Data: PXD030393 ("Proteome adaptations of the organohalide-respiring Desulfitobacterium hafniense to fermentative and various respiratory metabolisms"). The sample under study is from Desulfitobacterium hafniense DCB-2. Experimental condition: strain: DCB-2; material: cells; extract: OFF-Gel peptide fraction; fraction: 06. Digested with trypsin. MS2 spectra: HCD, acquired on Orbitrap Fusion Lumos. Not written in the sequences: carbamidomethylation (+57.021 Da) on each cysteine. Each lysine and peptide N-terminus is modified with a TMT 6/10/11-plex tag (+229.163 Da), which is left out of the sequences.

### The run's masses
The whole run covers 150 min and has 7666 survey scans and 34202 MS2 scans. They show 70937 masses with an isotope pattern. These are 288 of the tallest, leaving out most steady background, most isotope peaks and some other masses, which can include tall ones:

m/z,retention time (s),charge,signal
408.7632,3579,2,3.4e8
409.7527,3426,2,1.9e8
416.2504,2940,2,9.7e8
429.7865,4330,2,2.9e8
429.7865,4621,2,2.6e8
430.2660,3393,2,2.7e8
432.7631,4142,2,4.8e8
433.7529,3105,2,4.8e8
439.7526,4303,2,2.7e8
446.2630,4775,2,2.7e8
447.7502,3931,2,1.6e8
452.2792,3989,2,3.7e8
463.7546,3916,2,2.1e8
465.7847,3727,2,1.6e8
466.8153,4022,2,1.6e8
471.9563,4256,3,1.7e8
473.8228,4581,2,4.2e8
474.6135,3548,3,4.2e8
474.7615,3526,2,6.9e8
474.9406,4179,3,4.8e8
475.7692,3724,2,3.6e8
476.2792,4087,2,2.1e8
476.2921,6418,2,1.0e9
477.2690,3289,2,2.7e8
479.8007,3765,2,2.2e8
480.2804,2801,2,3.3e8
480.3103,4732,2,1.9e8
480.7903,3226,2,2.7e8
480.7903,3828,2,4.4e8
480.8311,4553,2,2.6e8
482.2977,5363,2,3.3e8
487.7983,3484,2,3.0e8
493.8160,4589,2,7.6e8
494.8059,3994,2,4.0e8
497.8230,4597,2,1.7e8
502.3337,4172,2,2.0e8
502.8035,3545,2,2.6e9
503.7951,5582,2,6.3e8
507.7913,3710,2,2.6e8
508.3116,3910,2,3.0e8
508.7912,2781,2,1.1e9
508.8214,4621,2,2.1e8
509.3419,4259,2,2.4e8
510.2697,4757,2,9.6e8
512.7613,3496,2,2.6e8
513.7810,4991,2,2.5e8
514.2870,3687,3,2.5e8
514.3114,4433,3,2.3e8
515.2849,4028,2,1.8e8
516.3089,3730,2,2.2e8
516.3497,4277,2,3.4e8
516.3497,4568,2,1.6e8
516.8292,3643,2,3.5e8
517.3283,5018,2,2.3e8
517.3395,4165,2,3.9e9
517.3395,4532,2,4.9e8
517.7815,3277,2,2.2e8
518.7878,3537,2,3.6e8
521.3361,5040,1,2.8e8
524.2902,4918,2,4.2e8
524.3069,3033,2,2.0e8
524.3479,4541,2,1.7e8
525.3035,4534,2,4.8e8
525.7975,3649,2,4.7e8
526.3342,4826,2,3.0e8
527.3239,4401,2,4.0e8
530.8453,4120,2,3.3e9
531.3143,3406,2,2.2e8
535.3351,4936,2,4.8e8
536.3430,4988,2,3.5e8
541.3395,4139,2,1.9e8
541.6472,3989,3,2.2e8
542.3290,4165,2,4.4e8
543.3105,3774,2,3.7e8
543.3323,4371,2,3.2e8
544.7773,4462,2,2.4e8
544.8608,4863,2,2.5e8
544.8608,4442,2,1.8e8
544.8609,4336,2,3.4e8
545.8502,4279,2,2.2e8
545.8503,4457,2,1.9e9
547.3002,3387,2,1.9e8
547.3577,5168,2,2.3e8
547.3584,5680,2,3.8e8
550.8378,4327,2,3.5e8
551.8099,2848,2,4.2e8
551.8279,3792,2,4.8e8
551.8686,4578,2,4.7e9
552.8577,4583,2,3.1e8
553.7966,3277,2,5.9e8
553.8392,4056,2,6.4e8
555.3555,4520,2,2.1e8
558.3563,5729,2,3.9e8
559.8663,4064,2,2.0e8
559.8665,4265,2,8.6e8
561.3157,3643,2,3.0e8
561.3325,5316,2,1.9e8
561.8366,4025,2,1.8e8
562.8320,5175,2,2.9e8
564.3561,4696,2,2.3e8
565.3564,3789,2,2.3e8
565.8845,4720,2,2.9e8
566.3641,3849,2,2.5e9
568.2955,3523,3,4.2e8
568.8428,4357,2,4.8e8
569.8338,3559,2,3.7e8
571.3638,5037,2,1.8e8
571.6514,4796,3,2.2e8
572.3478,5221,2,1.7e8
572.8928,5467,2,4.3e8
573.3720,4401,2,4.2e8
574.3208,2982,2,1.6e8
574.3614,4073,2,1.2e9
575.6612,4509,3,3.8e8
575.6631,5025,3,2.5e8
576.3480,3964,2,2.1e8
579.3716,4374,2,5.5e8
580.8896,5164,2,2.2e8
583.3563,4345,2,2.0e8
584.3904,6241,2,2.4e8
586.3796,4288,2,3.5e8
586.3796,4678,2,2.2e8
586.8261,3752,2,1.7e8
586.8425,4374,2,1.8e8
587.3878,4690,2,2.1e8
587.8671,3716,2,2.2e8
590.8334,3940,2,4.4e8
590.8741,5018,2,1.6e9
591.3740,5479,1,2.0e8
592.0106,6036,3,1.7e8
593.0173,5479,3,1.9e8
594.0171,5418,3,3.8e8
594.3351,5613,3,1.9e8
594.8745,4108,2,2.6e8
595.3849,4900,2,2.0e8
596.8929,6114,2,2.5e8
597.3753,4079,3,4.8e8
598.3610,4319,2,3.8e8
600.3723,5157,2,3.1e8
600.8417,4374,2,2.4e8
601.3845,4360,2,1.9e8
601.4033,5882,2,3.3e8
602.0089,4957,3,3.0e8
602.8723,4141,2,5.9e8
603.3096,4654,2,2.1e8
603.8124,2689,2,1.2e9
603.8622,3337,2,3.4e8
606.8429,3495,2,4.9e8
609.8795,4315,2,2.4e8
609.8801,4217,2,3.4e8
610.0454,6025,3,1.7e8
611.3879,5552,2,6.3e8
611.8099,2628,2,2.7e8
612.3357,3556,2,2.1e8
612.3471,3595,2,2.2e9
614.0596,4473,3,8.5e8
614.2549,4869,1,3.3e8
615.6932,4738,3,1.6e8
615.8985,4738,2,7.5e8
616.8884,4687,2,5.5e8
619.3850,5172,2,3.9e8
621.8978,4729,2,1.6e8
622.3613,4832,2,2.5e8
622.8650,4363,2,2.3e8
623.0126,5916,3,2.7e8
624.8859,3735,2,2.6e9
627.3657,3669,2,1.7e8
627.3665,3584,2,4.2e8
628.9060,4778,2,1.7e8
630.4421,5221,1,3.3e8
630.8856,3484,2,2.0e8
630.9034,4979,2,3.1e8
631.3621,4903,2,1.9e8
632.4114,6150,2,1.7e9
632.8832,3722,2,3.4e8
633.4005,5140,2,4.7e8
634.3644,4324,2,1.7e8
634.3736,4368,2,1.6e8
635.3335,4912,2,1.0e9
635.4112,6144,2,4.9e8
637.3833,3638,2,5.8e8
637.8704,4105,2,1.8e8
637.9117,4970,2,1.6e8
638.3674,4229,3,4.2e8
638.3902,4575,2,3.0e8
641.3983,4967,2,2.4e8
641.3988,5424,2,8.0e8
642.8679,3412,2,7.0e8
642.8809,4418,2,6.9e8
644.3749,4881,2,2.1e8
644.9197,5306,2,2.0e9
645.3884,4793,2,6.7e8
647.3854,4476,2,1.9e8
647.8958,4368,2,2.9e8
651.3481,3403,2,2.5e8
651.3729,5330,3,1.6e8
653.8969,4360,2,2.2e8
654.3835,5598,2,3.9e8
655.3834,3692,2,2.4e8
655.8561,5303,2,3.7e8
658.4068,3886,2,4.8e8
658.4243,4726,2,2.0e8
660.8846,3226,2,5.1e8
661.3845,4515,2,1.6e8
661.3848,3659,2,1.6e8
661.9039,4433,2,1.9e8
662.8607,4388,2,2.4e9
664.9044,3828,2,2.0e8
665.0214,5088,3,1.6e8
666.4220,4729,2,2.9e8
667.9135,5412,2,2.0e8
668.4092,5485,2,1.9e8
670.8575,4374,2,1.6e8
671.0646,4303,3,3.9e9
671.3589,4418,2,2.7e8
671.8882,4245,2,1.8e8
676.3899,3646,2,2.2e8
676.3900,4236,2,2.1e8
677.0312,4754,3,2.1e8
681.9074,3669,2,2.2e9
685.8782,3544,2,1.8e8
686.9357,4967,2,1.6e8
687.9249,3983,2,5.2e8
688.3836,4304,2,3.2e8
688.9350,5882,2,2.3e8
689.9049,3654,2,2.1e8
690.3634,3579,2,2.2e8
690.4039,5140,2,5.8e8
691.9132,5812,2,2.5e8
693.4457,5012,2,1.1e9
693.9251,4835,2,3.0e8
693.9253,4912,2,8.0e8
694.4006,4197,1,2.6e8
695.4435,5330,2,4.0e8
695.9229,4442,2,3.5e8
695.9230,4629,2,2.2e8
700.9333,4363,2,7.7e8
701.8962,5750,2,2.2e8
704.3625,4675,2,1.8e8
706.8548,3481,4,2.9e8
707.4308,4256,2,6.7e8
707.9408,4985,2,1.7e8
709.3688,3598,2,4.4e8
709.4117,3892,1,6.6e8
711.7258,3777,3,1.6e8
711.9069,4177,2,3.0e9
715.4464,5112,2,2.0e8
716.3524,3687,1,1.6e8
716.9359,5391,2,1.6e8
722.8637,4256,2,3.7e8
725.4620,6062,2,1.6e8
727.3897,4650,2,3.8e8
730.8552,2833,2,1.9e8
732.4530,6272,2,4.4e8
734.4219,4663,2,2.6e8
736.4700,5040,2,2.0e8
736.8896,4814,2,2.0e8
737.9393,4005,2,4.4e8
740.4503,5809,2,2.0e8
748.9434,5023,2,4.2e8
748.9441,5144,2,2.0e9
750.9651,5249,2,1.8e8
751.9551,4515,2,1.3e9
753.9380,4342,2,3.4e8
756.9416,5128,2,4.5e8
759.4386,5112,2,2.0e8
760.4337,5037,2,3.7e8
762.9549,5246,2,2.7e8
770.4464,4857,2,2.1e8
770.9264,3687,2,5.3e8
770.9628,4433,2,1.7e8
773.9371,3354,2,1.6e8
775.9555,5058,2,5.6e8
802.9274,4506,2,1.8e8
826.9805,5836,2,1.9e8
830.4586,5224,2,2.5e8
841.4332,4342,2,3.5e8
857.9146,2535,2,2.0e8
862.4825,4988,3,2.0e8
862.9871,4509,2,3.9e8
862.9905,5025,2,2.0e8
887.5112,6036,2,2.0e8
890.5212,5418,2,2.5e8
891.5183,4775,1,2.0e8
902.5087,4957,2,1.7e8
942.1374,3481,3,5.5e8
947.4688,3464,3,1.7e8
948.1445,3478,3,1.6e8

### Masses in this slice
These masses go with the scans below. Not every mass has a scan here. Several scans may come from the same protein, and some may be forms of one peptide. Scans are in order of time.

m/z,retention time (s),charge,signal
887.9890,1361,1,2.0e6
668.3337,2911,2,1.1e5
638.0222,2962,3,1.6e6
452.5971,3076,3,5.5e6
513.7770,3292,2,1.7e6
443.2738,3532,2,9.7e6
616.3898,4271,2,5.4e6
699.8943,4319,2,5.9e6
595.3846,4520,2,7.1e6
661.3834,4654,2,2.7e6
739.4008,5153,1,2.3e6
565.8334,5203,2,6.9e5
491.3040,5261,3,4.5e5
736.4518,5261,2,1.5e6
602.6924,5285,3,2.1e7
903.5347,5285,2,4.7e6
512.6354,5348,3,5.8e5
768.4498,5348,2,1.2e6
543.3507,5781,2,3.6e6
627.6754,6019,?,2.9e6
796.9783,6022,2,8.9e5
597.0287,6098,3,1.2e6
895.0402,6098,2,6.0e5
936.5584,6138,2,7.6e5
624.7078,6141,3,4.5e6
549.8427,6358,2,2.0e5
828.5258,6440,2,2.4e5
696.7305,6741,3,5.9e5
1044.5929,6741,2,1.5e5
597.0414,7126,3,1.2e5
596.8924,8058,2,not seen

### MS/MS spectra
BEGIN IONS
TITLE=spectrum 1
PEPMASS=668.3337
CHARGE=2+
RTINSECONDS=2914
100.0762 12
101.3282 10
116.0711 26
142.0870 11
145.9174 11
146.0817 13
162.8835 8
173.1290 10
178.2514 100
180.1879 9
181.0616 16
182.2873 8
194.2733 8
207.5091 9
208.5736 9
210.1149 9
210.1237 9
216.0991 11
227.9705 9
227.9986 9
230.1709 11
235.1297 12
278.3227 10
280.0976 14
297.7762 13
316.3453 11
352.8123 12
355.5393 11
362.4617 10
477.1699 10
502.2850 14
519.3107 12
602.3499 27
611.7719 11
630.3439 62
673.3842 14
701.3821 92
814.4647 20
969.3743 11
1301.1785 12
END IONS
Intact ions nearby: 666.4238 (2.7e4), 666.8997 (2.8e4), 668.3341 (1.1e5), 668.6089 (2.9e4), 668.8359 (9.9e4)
Fragment ions:
- 216.0991: y2-CH4SO
- 230.1709: intact tag
- 280.0976: y2
- 502.2850: b4
- 602.3499: a5
- 630.3439: b5
- 673.3842: a6
- 701.3821: b6
- 814.4647: b7
Shortlist:
1. GASGQAIQNM[Oxidation]N - confident, 99%
Protein: N-acetyl-gamma-glutamyl-phosphate reductase (argC, B8FW47)

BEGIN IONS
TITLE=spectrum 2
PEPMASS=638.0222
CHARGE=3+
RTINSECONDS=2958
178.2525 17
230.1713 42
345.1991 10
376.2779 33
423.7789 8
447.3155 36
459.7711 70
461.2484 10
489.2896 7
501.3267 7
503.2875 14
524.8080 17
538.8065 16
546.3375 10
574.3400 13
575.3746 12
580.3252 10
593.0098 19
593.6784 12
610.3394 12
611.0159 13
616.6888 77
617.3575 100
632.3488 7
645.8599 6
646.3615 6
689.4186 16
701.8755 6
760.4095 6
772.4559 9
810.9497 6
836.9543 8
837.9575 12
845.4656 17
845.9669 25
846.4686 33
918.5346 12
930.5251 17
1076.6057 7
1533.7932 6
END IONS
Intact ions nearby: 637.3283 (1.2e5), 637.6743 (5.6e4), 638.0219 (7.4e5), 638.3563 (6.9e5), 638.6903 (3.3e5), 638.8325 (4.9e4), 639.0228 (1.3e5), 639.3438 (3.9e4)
Fragment ions:
- 230.1713: intact tag
- 345.1991: b1
- 376.2779: y1
- 447.3155: y2
- 459.7711: b4^2
- 503.2875: b5^2
- 538.8065: b6^2
- 574.3400: internal KTD
- 575.3746: y3
- 616.6888: parent-CH4SO^3
- 632.3488: parent-NH3^3
- 689.4186: y4
- 772.4559: y5-CH4SO
- 918.5346: b4
- 930.5251: y7-CH4SO
- 1076.6057: b6
Shortlist:
1. DKTDSAM[Oxidation]NQAK - confident, 99%
Protein: Macrolide export ATP-binding/permease protein MacB (Dhaf_1552, B8FP77)

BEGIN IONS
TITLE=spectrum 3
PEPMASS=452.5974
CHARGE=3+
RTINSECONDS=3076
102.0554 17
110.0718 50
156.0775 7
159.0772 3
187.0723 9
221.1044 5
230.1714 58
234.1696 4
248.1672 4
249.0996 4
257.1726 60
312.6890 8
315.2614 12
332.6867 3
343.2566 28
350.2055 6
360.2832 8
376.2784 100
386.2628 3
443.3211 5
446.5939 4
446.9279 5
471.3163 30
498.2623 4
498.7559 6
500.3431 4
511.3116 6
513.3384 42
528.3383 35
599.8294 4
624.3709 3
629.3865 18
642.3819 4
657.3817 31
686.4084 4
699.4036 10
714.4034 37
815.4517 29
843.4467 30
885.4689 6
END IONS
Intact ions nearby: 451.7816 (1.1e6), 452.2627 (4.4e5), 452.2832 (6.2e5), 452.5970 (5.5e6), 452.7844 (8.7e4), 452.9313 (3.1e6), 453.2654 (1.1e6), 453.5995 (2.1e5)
Fragment ions:
- 102.0554: imm E
- 110.0718: imm H
- 159.0772: internal GE-CO
- 187.0723: internal GE
- 230.1714: intact tag
- 257.1726: y2^2
- 312.6890: y3-H2O^2
- 315.2614: a1
- 343.2566: b1
- 350.2055: y4^2
- 376.2784: y1
- 443.3211: a2
- 446.5939: parent-H2O^3
- 446.9279: parent-H2O^3 13C
- 471.3163: b2
- 498.2623: y7-H2O^2
- 498.7559: y7-NH3^2
- 500.3431: a3
- 511.3116: b3-NH3
- 513.3384: y2
- 528.3383: b3
- 624.3709: y3-H2O
- 629.3865: a4
- 642.3819: y3
- 657.3817: b4
- 686.4084: a5
- 699.4036: y4
- 714.4034: b5
- 815.4517: a6
- 843.4467: b6
- 885.4689: y6
Shortlist:
1. LQGEGEHK - confident, 99%
Protein: DNA topoisomerase 3 (topB, B8FZ29)

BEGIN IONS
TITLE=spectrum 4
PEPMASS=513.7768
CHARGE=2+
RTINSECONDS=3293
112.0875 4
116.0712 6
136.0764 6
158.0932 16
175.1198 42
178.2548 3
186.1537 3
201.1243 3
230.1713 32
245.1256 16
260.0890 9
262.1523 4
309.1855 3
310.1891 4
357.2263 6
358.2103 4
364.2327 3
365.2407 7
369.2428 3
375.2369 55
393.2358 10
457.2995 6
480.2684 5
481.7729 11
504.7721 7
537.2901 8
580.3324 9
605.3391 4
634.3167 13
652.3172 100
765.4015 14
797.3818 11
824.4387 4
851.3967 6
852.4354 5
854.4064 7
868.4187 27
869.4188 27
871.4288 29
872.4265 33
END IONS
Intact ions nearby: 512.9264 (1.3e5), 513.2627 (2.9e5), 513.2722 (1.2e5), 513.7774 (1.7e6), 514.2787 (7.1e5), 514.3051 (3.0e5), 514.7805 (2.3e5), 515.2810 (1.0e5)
Fragment ions:
- 112.0875: imm R-NH3
- 136.0764: imm Y
- 158.0932: y1-NH3
- 175.1198: y1
- 201.1243: internal LS
- 230.1713: intact tag
- 245.1256: y2-NH3
- 260.0890: internal SGD
- 262.1523: y2
- 357.2263: y3-H2O
- 358.2103: y3-NH3
- 365.2407: a1
- 375.2369: y3
- 393.2358: b1
- 480.2684: b2
- 504.7721: parent-H2O^2
- 537.2901: b3
- 634.3167: y6
- 652.3172: b4
- 765.4015: b5
- 824.4387: a6
- 852.4354: b6
Shortlist:
1. YSGDLSR - confident, 99%
Protein: Type I-B CRISPR-associated protein Cas8b/Csh1 (Dhaf_3939, B8FSG5)

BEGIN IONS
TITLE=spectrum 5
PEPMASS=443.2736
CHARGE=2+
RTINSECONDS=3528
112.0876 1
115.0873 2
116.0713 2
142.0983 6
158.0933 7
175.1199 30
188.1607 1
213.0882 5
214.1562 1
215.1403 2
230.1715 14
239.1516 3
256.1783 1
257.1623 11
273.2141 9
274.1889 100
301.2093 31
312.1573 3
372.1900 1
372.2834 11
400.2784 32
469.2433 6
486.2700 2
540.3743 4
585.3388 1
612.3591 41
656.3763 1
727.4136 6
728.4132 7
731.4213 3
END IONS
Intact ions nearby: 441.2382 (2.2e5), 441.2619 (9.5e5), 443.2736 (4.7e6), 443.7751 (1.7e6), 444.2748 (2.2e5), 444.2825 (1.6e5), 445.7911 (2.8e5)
Fragment ions: none made
Shortlist: unidentified

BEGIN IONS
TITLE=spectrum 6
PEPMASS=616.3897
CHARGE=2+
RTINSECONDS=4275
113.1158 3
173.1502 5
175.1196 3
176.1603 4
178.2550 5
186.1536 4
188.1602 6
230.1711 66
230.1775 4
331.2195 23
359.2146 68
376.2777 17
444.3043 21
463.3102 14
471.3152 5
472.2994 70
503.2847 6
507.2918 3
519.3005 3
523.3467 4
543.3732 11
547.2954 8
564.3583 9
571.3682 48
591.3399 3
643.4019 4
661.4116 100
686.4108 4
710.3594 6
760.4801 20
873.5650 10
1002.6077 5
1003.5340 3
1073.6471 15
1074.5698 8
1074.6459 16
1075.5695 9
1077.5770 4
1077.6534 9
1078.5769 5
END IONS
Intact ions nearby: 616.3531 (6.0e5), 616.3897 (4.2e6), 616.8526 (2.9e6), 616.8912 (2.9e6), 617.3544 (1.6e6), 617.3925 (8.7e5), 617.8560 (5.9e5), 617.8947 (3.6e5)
Fragment ions:
- 230.1711: intact tag
- 331.2195: a1
- 359.2146: b1
- 376.2777: y1
- 444.3043: a2
- 463.3102: y2
- 472.2994: b2
- 543.3732: a3
- 564.3583: y3
- 571.3682: b3
- 643.4019: y4-H2O
- 661.4116: y4
- 760.4801: y5
- 873.5650: y6
Shortlist:
1. EIVPTSK - confident, 99%
Protein: DNA topoisomerase 3 (topB, B8FZ29)

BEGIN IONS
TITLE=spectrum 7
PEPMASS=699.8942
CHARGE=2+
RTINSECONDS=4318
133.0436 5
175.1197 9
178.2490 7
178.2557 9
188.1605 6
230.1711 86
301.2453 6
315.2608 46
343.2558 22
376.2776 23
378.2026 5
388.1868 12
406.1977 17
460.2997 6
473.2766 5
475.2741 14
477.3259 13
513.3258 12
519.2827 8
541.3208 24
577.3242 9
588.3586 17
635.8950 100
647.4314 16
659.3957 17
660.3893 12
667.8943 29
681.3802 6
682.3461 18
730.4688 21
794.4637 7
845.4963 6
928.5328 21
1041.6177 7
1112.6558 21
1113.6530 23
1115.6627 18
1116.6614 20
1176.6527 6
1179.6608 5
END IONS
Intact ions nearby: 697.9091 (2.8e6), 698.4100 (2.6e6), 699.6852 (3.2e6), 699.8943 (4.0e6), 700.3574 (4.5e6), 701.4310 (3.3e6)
Fragment ions:
- 230.1711: intact tag
- 315.2608: a1
- 343.2558: b1
- 376.2776: y1
- 460.2997: y2-NH3
- 477.3259: y2
- 541.3208: b3-CH4SO
- 577.3242: a3
- 647.4314: y4
- 667.8943: parent-CH4SO^2
- 730.4688: y5-CH4SO
- 794.4637: y5
- 845.4963: y6-CH4SO
Shortlist:
1. IM[Oxidation]DM[Oxidation]GLTK - confident, 99%
Protein: FeoA family protein (Dhaf_3460, B8FQ17)

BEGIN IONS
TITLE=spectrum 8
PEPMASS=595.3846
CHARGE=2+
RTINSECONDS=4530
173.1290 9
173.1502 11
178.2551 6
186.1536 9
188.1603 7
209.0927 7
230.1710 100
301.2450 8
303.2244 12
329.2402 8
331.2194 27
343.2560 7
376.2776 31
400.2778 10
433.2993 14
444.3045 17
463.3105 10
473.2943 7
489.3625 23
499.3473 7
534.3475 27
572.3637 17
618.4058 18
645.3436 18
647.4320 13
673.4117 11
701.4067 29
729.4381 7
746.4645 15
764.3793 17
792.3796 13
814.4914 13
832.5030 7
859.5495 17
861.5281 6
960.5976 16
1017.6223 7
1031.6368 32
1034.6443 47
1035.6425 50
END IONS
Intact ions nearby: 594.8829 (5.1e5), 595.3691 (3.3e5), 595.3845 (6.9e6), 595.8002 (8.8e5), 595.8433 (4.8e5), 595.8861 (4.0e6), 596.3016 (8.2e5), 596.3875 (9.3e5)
Fragment ions:
- 230.1710: intact tag
- 301.2450: a1
- 329.2402: b1
- 376.2776: y1
- 400.2778: b2
- 463.3105: y2
- 499.3473: b3
- 673.4117: y4-H2O
- 814.4914: b6
- 861.5281: y6
Shortlist:
1. VAVIDSK - leaning, 70%
2. VAVLDSK - doubtful, 15%
Protein: Macrolide export ATP-binding/permease protein MacB (Dhaf_1552, B8FP77)

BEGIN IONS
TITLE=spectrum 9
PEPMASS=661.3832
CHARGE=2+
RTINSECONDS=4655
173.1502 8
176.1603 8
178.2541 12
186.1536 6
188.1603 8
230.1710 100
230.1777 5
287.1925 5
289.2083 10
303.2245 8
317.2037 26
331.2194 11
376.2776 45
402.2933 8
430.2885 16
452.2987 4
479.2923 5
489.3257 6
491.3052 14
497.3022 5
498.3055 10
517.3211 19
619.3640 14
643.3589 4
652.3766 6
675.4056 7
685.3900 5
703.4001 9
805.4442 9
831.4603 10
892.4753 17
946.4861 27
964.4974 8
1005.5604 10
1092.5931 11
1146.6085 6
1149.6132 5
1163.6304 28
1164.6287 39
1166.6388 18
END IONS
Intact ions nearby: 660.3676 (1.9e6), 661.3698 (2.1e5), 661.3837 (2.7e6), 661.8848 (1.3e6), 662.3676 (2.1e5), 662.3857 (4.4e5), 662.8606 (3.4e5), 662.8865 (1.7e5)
Fragment ions:
- 230.1710: intact tag
- 289.2083: a1
- 317.2037: b1
- 376.2776: y1
- 402.2933: a2
- 430.2885: b2
- 489.3257: a3
- 491.3052: y2
- 517.3211: b3
- 619.3640: y3
- 652.3766: parent-H2O^2
- 675.4056: a4
- 685.3900: b4-H2O
- 703.4001: b4
- 805.4442: y4
- 831.4603: b5
- 892.4753: y5
- 946.4861: b6
- 1005.5604: y6
Shortlist:
1. SLSWQDK - confident, 99%
Protein: DNA topoisomerase 3 (topB, B8FZ29)

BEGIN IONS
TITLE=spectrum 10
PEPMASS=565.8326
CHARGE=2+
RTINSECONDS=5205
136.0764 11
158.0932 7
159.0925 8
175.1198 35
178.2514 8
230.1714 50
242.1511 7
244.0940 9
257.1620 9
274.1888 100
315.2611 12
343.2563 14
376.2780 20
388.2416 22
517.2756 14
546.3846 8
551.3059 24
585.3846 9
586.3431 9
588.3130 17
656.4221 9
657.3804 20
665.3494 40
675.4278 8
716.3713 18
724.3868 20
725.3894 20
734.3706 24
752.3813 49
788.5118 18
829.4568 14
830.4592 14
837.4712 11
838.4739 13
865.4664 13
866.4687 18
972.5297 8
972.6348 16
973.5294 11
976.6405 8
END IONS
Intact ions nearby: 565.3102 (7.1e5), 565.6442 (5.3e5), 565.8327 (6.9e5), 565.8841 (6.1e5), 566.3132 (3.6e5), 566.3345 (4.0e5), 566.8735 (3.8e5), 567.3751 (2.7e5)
Fragment ions:
- 158.0932: y1-NH3
- 159.0925: imm W
- 175.1198: y1
- 230.1714: intact tag
- 586.3431: b3
- 657.3804: b4
Shortlist:
1. NELAWIR - fairly confident, 90%
Protein: ABC transporter related (Dhaf_3220, B8G1I7)

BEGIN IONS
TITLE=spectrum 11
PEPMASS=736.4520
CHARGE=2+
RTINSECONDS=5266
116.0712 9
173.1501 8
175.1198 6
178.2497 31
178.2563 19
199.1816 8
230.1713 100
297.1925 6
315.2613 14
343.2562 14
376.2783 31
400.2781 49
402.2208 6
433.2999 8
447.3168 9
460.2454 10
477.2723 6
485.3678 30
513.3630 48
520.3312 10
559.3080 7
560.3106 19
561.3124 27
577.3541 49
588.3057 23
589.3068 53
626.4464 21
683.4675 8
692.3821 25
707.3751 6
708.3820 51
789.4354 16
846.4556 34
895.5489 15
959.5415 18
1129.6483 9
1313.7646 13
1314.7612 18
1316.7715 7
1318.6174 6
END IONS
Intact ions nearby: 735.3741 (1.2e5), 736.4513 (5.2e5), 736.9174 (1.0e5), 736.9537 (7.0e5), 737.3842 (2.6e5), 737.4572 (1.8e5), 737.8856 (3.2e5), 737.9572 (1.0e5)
Fragment ions:
- 230.1713: intact tag
- 315.2613: a1
- 343.2562: b1
- 376.2783: y1
- 400.2781: b2
- 433.2999: y2
- 485.3678: a3
- 513.3630: b3
- 520.3312: y3
- 577.3541: y4
- 626.4464: b4
- 683.4675: b5
- 692.3821: y5
- 789.4354: y6
- 846.4556: y7
- 895.5489: b7
- 959.5415: y8
- 1129.6483: y10
Shortlist:
1. IGIIGPN[Deamidated]GSGK - confident, 99%
Protein: ABC transporter related (Dhaf_3220, B8G1I7)

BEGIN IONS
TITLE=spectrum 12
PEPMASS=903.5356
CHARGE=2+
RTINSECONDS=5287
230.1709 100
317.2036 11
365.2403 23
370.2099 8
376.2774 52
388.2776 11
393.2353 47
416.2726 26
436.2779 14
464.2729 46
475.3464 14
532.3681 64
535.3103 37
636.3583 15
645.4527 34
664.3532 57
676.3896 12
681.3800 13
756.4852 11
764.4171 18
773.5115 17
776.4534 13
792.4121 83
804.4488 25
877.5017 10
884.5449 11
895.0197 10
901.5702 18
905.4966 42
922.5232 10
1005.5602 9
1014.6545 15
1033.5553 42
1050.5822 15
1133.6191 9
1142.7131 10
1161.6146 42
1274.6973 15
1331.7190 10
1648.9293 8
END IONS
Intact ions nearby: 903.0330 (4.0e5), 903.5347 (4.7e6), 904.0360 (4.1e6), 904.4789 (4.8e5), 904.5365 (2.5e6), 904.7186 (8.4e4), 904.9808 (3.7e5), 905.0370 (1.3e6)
Fragment ions:
- 230.1709: intact tag
- 365.2403: a1
- 370.2099: internal QLQ
- 376.2774: y1
- 393.2353: b1
- 436.2779: a2
- 464.2729: b2
- 475.3464: y2
- 532.3681: y3
- 535.3103: b3
- 636.3583: a4
- 645.4527: y4
- 664.3532: b4
- 756.4852: y5-NH3
- 764.4171: a5
- 773.5115: y5
- 792.4121: b5
- 877.5017: a6
- 884.5449: y6-NH3
- 895.0197: parent-NH3^2
- 901.5702: y6
- 905.4966: b6
- 1005.5602: a7
- 1014.6545: y7
- 1033.5553: b7
- 1133.6191: a8
- 1142.7131: y8
- 1161.6146: b8
- 1274.6973: b9
- 1331.7190: b10
Shortlist:
1. YAAEQLQQIGVK - confident, 99%
Protein: Hydroxypyruvate isomerase (Dhaf_1174, B8G117)

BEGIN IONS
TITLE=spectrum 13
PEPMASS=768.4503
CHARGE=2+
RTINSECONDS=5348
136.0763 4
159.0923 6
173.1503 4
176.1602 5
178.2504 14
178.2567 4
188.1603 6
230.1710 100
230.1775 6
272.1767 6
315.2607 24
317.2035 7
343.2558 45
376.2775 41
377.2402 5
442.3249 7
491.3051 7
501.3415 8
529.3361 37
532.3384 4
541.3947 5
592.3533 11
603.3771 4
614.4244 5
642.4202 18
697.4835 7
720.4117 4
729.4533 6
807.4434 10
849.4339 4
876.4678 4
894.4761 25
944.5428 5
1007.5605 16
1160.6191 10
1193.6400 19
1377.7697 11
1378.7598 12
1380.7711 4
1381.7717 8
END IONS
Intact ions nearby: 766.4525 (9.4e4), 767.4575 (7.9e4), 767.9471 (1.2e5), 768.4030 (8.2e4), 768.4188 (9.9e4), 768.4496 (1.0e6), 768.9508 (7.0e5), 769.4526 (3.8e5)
Fragment ions:
- 159.0923: imm W
- 230.1710: intact tag
- 315.2607: a1
- 343.2558: b1
- 376.2775: y1
- 491.3051: y2
- 501.3415: a2
- 529.3361: b2
- 592.3533: y3
- 614.4244: a3
- 642.4202: b3
- 720.4117: y4
- 729.4533: b4
- 807.4434: y5
- 876.4678: y6-H2O
- 894.4761: y6
- 944.5428: b6
- 1007.5605: y7
- 1160.6191: b8
- 1193.6400: y8
Shortlist:
1. LWISSQTDK - confident, 99%
Protein: DNA topoisomerase 3 (topB, B8FZ29)

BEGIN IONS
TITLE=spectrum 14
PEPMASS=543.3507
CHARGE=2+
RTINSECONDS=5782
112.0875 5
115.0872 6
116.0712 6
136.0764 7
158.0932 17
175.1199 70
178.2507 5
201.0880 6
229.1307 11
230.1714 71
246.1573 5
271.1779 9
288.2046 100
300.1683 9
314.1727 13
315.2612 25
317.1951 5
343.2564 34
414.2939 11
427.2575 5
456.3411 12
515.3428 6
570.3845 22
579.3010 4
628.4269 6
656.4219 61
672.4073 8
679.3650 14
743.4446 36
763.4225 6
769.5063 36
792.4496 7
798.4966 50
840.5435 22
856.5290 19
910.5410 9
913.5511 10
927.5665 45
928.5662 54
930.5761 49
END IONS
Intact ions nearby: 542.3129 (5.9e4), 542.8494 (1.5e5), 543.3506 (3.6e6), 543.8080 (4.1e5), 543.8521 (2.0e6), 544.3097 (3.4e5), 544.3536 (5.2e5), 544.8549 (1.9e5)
Fragment ions:
- 112.0875: imm R-NH3
- 158.0932: y1-NH3
- 175.1199: y1
- 229.1307: y2-NH3
- 230.1714: intact tag
- 246.1573: y2
- 300.1683: y3-NH3
- 314.1727: internal AEL
- 315.2612: a1
- 317.1951: y3
- 343.2564: b1
- 414.2939: b2
- 427.2575: internal AELL
- 515.3428: a3
- 628.4269: a4
- 656.4219: b4
- 672.4073: y6
- 743.4446: y7
- 769.5063: b5
- 840.5435: b6
Shortlist:
1. IAELLAAR - confident, 98%
Protein: Type I-B CRISPR-associated protein Cas8b/Csh1 (Dhaf_3939, B8FSG5)

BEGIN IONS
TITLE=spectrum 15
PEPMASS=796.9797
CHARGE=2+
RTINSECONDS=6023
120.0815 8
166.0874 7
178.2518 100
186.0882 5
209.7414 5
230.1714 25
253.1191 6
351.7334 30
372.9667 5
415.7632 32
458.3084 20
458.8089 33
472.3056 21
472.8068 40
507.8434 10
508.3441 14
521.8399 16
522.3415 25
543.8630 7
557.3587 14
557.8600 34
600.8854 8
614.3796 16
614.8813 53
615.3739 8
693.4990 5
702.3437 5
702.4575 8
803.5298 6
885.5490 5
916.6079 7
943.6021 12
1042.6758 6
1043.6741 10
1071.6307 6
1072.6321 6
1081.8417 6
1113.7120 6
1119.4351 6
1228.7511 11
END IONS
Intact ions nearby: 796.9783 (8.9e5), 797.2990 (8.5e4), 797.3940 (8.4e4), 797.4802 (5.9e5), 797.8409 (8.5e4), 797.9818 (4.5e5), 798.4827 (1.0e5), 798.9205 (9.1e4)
Fragment ions:
- 120.0815: imm F
- 166.0874: y1
- 230.1714: intact tag
- 253.1191: y2
- 521.8399: b5^2
- 557.3587: b6^2
- 614.3796: b7^2
- 702.4575: b2
- 943.6021: b4
- 1042.6758: b5
- 1113.7120: b6
Shortlist:
1. KDQLVANLSF - confident, 99%
Protein: Hydroxypyruvate isomerase (Dhaf_1174, B8G117)

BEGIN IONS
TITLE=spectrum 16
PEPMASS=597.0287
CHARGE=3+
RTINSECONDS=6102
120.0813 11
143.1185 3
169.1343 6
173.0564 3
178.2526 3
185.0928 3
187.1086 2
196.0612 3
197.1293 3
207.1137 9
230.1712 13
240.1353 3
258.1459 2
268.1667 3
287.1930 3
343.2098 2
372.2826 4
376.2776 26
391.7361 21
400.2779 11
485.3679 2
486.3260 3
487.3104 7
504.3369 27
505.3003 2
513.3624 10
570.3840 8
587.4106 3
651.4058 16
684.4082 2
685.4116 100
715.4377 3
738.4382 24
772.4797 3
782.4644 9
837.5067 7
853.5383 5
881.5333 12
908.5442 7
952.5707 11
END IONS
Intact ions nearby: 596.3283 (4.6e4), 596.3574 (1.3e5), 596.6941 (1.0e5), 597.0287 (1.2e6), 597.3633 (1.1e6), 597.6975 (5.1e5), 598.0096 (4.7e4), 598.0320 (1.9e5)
Fragment ions:
- 120.0813: imm F
- 169.1343: internal PV-CO
- 173.0564: internal GD
- 187.1086: internal VS
- 197.1293: internal PV
- 230.1712: intact tag
- 240.1353: internal AVS-H2O
- 258.1459: internal AVS
- 268.1667: internal PVA
- 287.1930: b1
- 372.2826: a2
- 376.2776: y1
- 400.2779: b2
- 485.3679: a3
- 486.3260: y2-H2O
- 487.3104: y2-NH3
- 504.3369: y2
- 513.3624: b3
- 570.3840: b4
- 651.4058: y3
- 685.4116: b5
- 738.4382: y4
- 782.4644: b6
- 837.5067: y5
- 853.5383: a7
- 881.5333: b7
- 908.5442: y6
- 952.5707: b8
Shortlist:
1. GIIGDPVAVSFQK - confident, 99%
Protein: AAA+ ATPase domain-containing protein (Dhaf_3284, B8G2F2)

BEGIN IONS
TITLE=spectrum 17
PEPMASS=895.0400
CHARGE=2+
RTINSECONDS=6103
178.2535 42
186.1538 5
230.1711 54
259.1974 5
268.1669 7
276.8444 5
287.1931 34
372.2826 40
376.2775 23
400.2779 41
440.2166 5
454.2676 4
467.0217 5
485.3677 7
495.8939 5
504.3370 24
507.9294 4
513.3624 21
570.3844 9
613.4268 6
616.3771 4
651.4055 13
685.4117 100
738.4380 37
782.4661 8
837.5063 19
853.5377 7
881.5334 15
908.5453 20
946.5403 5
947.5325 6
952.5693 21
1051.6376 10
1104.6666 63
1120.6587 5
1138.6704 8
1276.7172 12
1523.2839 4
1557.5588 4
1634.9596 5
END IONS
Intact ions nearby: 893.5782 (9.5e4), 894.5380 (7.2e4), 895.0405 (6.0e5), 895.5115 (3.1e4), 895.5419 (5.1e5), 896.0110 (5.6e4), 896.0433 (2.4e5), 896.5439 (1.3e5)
The same neutral mass as scan 16, in a different charge state and at about the same time. Shared peaks include scan 16's b7, b8, y1, y2, y3, y4, y5 and y6.
Fragment ions:
- 230.1711: intact tag
- 259.1974: a1
- 268.1669: internal PVA
- 287.1931: b1
- 372.2826: a2
- 376.2775: y1
- 400.2779: b2
- 454.2676: internal PVAVS
- 485.3677: a3
- 504.3370: y2
- 513.3624: b3
- 570.3844: b4
- 651.4055: y3
- 685.4117: b5
- 738.4380: y4
- 782.4661: b6
- 837.5063: y5
- 853.5377: a7
- 881.5334: b7
- 908.5453: y6
- 952.5693: b8
- 1051.6376: b9
- 1104.6666: y8
- 1120.6587: b10-H2O
- 1138.6704: b10
- 1276.7172: y10
Shortlist:
1. GIIGDPVAVSFQK - confident, 99%
Protein: AAA+ ATPase domain-containing protein (Dhaf_3284, B8G2F2)

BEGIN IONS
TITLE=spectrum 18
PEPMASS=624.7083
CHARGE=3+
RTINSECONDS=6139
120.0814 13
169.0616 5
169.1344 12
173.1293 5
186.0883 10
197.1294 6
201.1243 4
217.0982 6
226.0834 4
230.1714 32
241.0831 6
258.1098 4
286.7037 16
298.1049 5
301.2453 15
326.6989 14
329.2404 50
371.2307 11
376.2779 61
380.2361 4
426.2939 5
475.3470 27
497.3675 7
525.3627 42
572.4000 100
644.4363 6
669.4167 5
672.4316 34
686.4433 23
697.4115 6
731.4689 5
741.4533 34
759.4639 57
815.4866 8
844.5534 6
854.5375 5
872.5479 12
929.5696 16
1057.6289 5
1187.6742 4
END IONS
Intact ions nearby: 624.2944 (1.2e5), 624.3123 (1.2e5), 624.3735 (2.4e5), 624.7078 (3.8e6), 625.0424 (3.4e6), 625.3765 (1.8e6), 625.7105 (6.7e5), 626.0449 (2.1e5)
Fragment ions:
- 120.0814: imm F
- 169.1344: internal PV-CO
- 173.1293: internal SL-CO
- 186.0883: internal GQ
- 197.1294: internal PV
- 201.1243: internal SL
- 230.1714: intact tag
- 258.1098: internal QE
- 286.7037: y3^2
- 301.2453: a1
- 329.2404: b1
- 376.2779: y1
- 426.2939: b2
- 475.3470: y2
- 497.3675: a3
- 525.3627: b3
- 572.4000: y3
- 644.4363: a4
- 669.4167: y4-NH3
- 672.4316: b4
- 686.4433: y4
- 731.4689: a5
- 741.4533: b5-H2O
- 759.4639: b5
- 815.4866: y5
- 844.5534: a6
- 854.5375: b6-H2O
- 872.5479: b6
- 929.5696: b7
- 1057.6289: b8
Shortlist:
1. VPVFSLGQENPVK - confident, 99%
Protein: Signal recognition particle protein (ffh, B8FRL7)

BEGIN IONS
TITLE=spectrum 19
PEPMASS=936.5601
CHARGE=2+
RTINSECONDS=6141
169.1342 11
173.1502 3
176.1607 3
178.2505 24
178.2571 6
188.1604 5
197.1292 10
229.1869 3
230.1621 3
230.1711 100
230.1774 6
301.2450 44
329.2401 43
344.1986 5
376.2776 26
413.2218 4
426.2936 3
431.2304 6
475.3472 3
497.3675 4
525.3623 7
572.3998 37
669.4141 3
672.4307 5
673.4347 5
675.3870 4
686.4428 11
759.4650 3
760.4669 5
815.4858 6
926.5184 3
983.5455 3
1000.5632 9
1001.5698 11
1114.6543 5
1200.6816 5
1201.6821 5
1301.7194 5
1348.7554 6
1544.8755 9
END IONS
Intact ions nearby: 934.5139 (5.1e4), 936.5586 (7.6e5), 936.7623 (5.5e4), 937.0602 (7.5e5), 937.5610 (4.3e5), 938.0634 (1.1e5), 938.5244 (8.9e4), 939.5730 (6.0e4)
Same neutral mass as scan 18, in a different charge state and at about the same time. The peaks in common include scan 18's b3, b4, b5, y1, y2, y3, y4 and y5.
Fragment ions:
- 169.1342: internal PV-CO
- 197.1292: internal PV
- 230.1711: intact tag
- 301.2450: a1
- 329.2401: b1
- 344.1986: internal PVF
- 376.2776: y1
- 426.2936: b2
- 431.2304: internal PVFS
- 475.3472: y2
- 497.3675: a3
- 525.3623: b3
- 572.3998: y3
- 669.4141: y4-NH3
- 672.4307: b4
- 686.4428: y4
- 759.4650: b5
- 815.4858: y5
- 926.5184: y6-NH3
- 983.5455: y7-NH3
- 1000.5632: y7
- 1200.6816: y9
- 1201.6821: y9 13C
Shortlist:
1. VPVFSLGQENPVK - confident, 99%
Protein: Signal recognition particle protein (ffh, B8FRL7)

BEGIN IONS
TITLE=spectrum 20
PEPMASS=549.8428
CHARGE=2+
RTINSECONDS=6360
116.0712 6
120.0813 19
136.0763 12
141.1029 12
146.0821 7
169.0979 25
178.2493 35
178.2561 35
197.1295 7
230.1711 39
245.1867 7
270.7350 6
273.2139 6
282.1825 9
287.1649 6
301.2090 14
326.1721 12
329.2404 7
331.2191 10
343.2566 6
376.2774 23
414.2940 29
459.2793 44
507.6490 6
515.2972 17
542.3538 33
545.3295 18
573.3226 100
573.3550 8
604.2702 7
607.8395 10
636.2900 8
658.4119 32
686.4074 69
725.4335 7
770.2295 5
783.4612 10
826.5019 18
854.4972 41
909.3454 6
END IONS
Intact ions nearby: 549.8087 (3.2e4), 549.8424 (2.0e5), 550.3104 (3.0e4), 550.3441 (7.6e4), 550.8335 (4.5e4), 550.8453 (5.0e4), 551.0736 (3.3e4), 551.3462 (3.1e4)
Fragment ions:
- 230.1711: intact tag
- 245.1867: y2
- 282.1825: internal LPA
- 331.2191: b1
- 459.2793: b2
- 545.3295: a3
- 573.3226: b3
- 658.4119: a4
- 686.4074: b4
- 783.4612: b5
- 826.5019: a6
- 854.4972: b6
Shortlist:
1. TQNLPALL - confident, 99%
Protein: Type I-B CRISPR-associated protein Cas8b/Csh1 (Dhaf_3939, B8FSG5)

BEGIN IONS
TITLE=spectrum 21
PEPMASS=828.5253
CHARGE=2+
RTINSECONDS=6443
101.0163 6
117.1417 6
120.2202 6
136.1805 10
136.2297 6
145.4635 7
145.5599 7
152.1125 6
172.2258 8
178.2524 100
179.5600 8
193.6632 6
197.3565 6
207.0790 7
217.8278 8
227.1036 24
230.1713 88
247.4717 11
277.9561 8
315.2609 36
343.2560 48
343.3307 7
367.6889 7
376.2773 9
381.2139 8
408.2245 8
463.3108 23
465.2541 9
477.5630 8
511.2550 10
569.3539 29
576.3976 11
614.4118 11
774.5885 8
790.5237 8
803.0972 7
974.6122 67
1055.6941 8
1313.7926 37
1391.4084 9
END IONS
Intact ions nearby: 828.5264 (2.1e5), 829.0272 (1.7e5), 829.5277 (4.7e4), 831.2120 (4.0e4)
Fragment ions:
- 230.1713: intact tag
- 315.2609: a1
- 343.2560: b1
- 376.2773: y1
- 463.3108: y2
- 569.3539: b3
- 576.3976: y3
- 790.5237: y5
- 974.6122: y7
- 1313.7926: y10
Shortlist:
1. IPEIPSTLISK - confident, 99%
Protein: YcdC (Dhaf_1808, B8FQG2)

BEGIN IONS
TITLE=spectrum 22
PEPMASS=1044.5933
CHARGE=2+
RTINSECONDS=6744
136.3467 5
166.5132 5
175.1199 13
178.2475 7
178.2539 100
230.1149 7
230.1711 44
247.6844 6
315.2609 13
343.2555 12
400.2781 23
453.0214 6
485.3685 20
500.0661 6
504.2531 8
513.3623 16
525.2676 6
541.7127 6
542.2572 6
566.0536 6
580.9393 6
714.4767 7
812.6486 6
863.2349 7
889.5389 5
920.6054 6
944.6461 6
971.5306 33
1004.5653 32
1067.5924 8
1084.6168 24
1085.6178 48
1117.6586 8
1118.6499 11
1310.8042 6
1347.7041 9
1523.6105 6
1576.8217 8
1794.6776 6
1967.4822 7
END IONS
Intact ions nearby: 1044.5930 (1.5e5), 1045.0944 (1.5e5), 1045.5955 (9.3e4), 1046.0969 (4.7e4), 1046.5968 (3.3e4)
Fragment ions:
- 175.1199: y1
- 230.1711: intact tag
- 315.2609: a1
- 343.2555: b1
- 400.2781: b2
- 485.3685: a3
- 504.2531: y5
- 513.3623: b3
- 889.5389: b6
- 971.5306: y10
- 1004.5653: b7
- 1067.5924: y11-NH3
- 1084.6168: y11
- 1117.6586: b8
Shortlist:
1. LGITQFDIPVGTLSGGQR - fairly confident, 90%
Protein: ABC transporter related (Dhaf_3220, B8G1I7)

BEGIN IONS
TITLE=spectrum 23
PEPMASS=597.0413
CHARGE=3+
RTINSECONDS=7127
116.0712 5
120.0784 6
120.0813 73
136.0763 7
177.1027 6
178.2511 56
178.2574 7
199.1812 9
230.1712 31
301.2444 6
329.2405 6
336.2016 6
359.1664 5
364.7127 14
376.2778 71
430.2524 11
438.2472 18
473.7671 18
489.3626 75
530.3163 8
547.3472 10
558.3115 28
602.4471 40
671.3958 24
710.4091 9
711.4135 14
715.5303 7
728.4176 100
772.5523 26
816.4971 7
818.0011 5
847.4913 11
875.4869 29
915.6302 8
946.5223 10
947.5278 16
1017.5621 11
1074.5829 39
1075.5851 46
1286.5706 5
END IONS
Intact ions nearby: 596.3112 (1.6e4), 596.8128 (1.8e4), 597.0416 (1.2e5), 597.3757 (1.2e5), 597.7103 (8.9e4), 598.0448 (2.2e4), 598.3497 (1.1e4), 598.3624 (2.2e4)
Fragment ions:
- 120.0813: imm F
- 230.1712: intact tag
- 376.2778: y1
- 430.2524: b2
- 489.3626: y2
- 530.3163: a3
- 558.3115: b3
- 602.4471: y3
- 671.3958: b4
- 710.4091: b5-H2O
- 715.5303: y4
- 728.4176: b5
- 772.5523: y5
- 847.4913: a6
- 875.4869: b6
- 946.5223: b7
- 1017.5621: b8
- 1074.5829: b9
- 1075.5851: b9 13C
Shortlist:
1. AEQLGFAAGLLLK - confident, 99%
Protein: Type I-B CRISPR-associated protein Cas8b/Csh1 (Dhaf_3939, B8FSG5)

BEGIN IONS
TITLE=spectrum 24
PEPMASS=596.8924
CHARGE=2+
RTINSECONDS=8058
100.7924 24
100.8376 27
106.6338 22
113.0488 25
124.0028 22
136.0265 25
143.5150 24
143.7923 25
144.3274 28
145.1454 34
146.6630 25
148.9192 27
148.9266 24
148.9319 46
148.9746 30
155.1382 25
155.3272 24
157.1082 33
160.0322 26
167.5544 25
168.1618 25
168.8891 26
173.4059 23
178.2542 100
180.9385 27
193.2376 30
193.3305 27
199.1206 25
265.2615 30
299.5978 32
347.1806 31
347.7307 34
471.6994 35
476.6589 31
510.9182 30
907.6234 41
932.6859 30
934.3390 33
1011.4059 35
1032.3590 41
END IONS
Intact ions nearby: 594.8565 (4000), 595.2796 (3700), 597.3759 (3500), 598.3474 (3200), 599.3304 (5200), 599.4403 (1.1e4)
Fragment ions: none made
Shortlist: not identified

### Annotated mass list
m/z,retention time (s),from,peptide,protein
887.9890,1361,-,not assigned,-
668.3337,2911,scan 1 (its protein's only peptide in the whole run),GASGQAIQNM[Oxidation]N,argC (rests on one peptide)
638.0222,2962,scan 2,DKTDSAM[Oxidation]NQAK,Macrolide export ATP-binding/permease protein MacB (B8FP77)
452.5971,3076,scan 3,LQGEGEHK,topB
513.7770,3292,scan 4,YSGDLSR,Type I-B CRISPR-associated protein Cas8b/Csh1 (B8FSG5)
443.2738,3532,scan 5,not assigned,-
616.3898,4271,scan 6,EIVPTSK,topB
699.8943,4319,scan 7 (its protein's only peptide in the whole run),IM[Oxidation]DM[Oxidation]GLTK,FeoA family protein (B8FQ17) (rests on one peptide)
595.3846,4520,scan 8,VAVIDSK (I or L uncertain),Macrolide export ATP-binding/permease protein MacB (B8FP77)
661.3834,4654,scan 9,SLSWQDK,topB
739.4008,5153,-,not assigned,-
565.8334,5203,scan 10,NELAWIR,ABC transporter related (B8G1I7)
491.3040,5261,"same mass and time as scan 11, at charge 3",IGIIGPN[Deamidated]GSGK,ABC transporter related (B8G1I7)
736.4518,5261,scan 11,IGIIGPN[Deamidated]GSGK,ABC transporter related (B8G1I7)
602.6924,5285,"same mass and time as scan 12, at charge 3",YAAEQLQQIGVK,Hydroxypyruvate isomerase (B8G117)
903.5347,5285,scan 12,YAAEQLQQIGVK,Hydroxypyruvate isomerase (B8G117)
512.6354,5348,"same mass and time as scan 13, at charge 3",LWISSQTDK,topB
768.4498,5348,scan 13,LWISSQTDK,topB
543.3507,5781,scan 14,IAELLAAR,Type I-B CRISPR-associated protein Cas8b/Csh1 (B8FSG5)
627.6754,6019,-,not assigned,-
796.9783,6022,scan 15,KDQLVANLSF,Hydroxypyruvate isomerase (B8G117)
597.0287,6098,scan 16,GIIGDPVAVSFQK,AAA+ ATPase domain-containing protein (B8G2F2)
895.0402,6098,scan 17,GIIGDPVAVSFQK,AAA+ ATPase domain-containing protein (B8G2F2)
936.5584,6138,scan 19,VPVFSLGQENPVK,ffh
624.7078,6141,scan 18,VPVFSLGQENPVK,ffh
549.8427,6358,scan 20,TQNLPALL,Type I-B CRISPR-associated protein Cas8b/Csh1 (B8FSG5)
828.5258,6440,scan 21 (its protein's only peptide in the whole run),IPEIPSTLISK,YcdC (B8FQG2) (rests on one peptide)
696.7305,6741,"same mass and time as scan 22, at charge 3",LGITQFDIPVGTLSGGQR,ABC transporter related (B8G1I7)
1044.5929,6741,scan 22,LGITQFDIPVGTLSGGQR,ABC transporter related (B8G1I7)
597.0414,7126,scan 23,AEQLGFAAGLLLK,Type I-B CRISPR-associated protein Cas8b/Csh1 (B8FSG5)
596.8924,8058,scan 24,not assigned,-

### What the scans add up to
- Scans 2 and 8: 2 peptides of Macrolide export ATP-binding/permease protein MacB (Dhaf_1552, B8FP77). These scans cover residues 150-156 and 229-239 of its 397 residues.
- Scans 3, 6, 9 and 13: 4 peptides of DNA topoisomerase 3 (topB, B8FZ29). These scans cover residues 130-138, 225-231, 537-543 and 661-668 of its 729 residues.
- Scans 4, 14, 20 and 23: 4 peptides of Type I-B CRISPR-associated protein Cas8b/Csh1 (Dhaf_3939, B8FSG5). These scans cover residues 149-156, 394-400, 449-456 and 557-569 of its 685 residues.
- Scans 10, 11 and 22: 3 peptides of ABC transporter related (Dhaf_3220, B8G1I7). These scans cover residues 147-164, 267-273 and 348-358 of its 653 residues.
- Scans 12 and 15: 2 peptides of Hydroxypyruvate isomerase (Dhaf_1174, B8G117). These scans cover residues 5-14 and 132-143 of its 262 residues.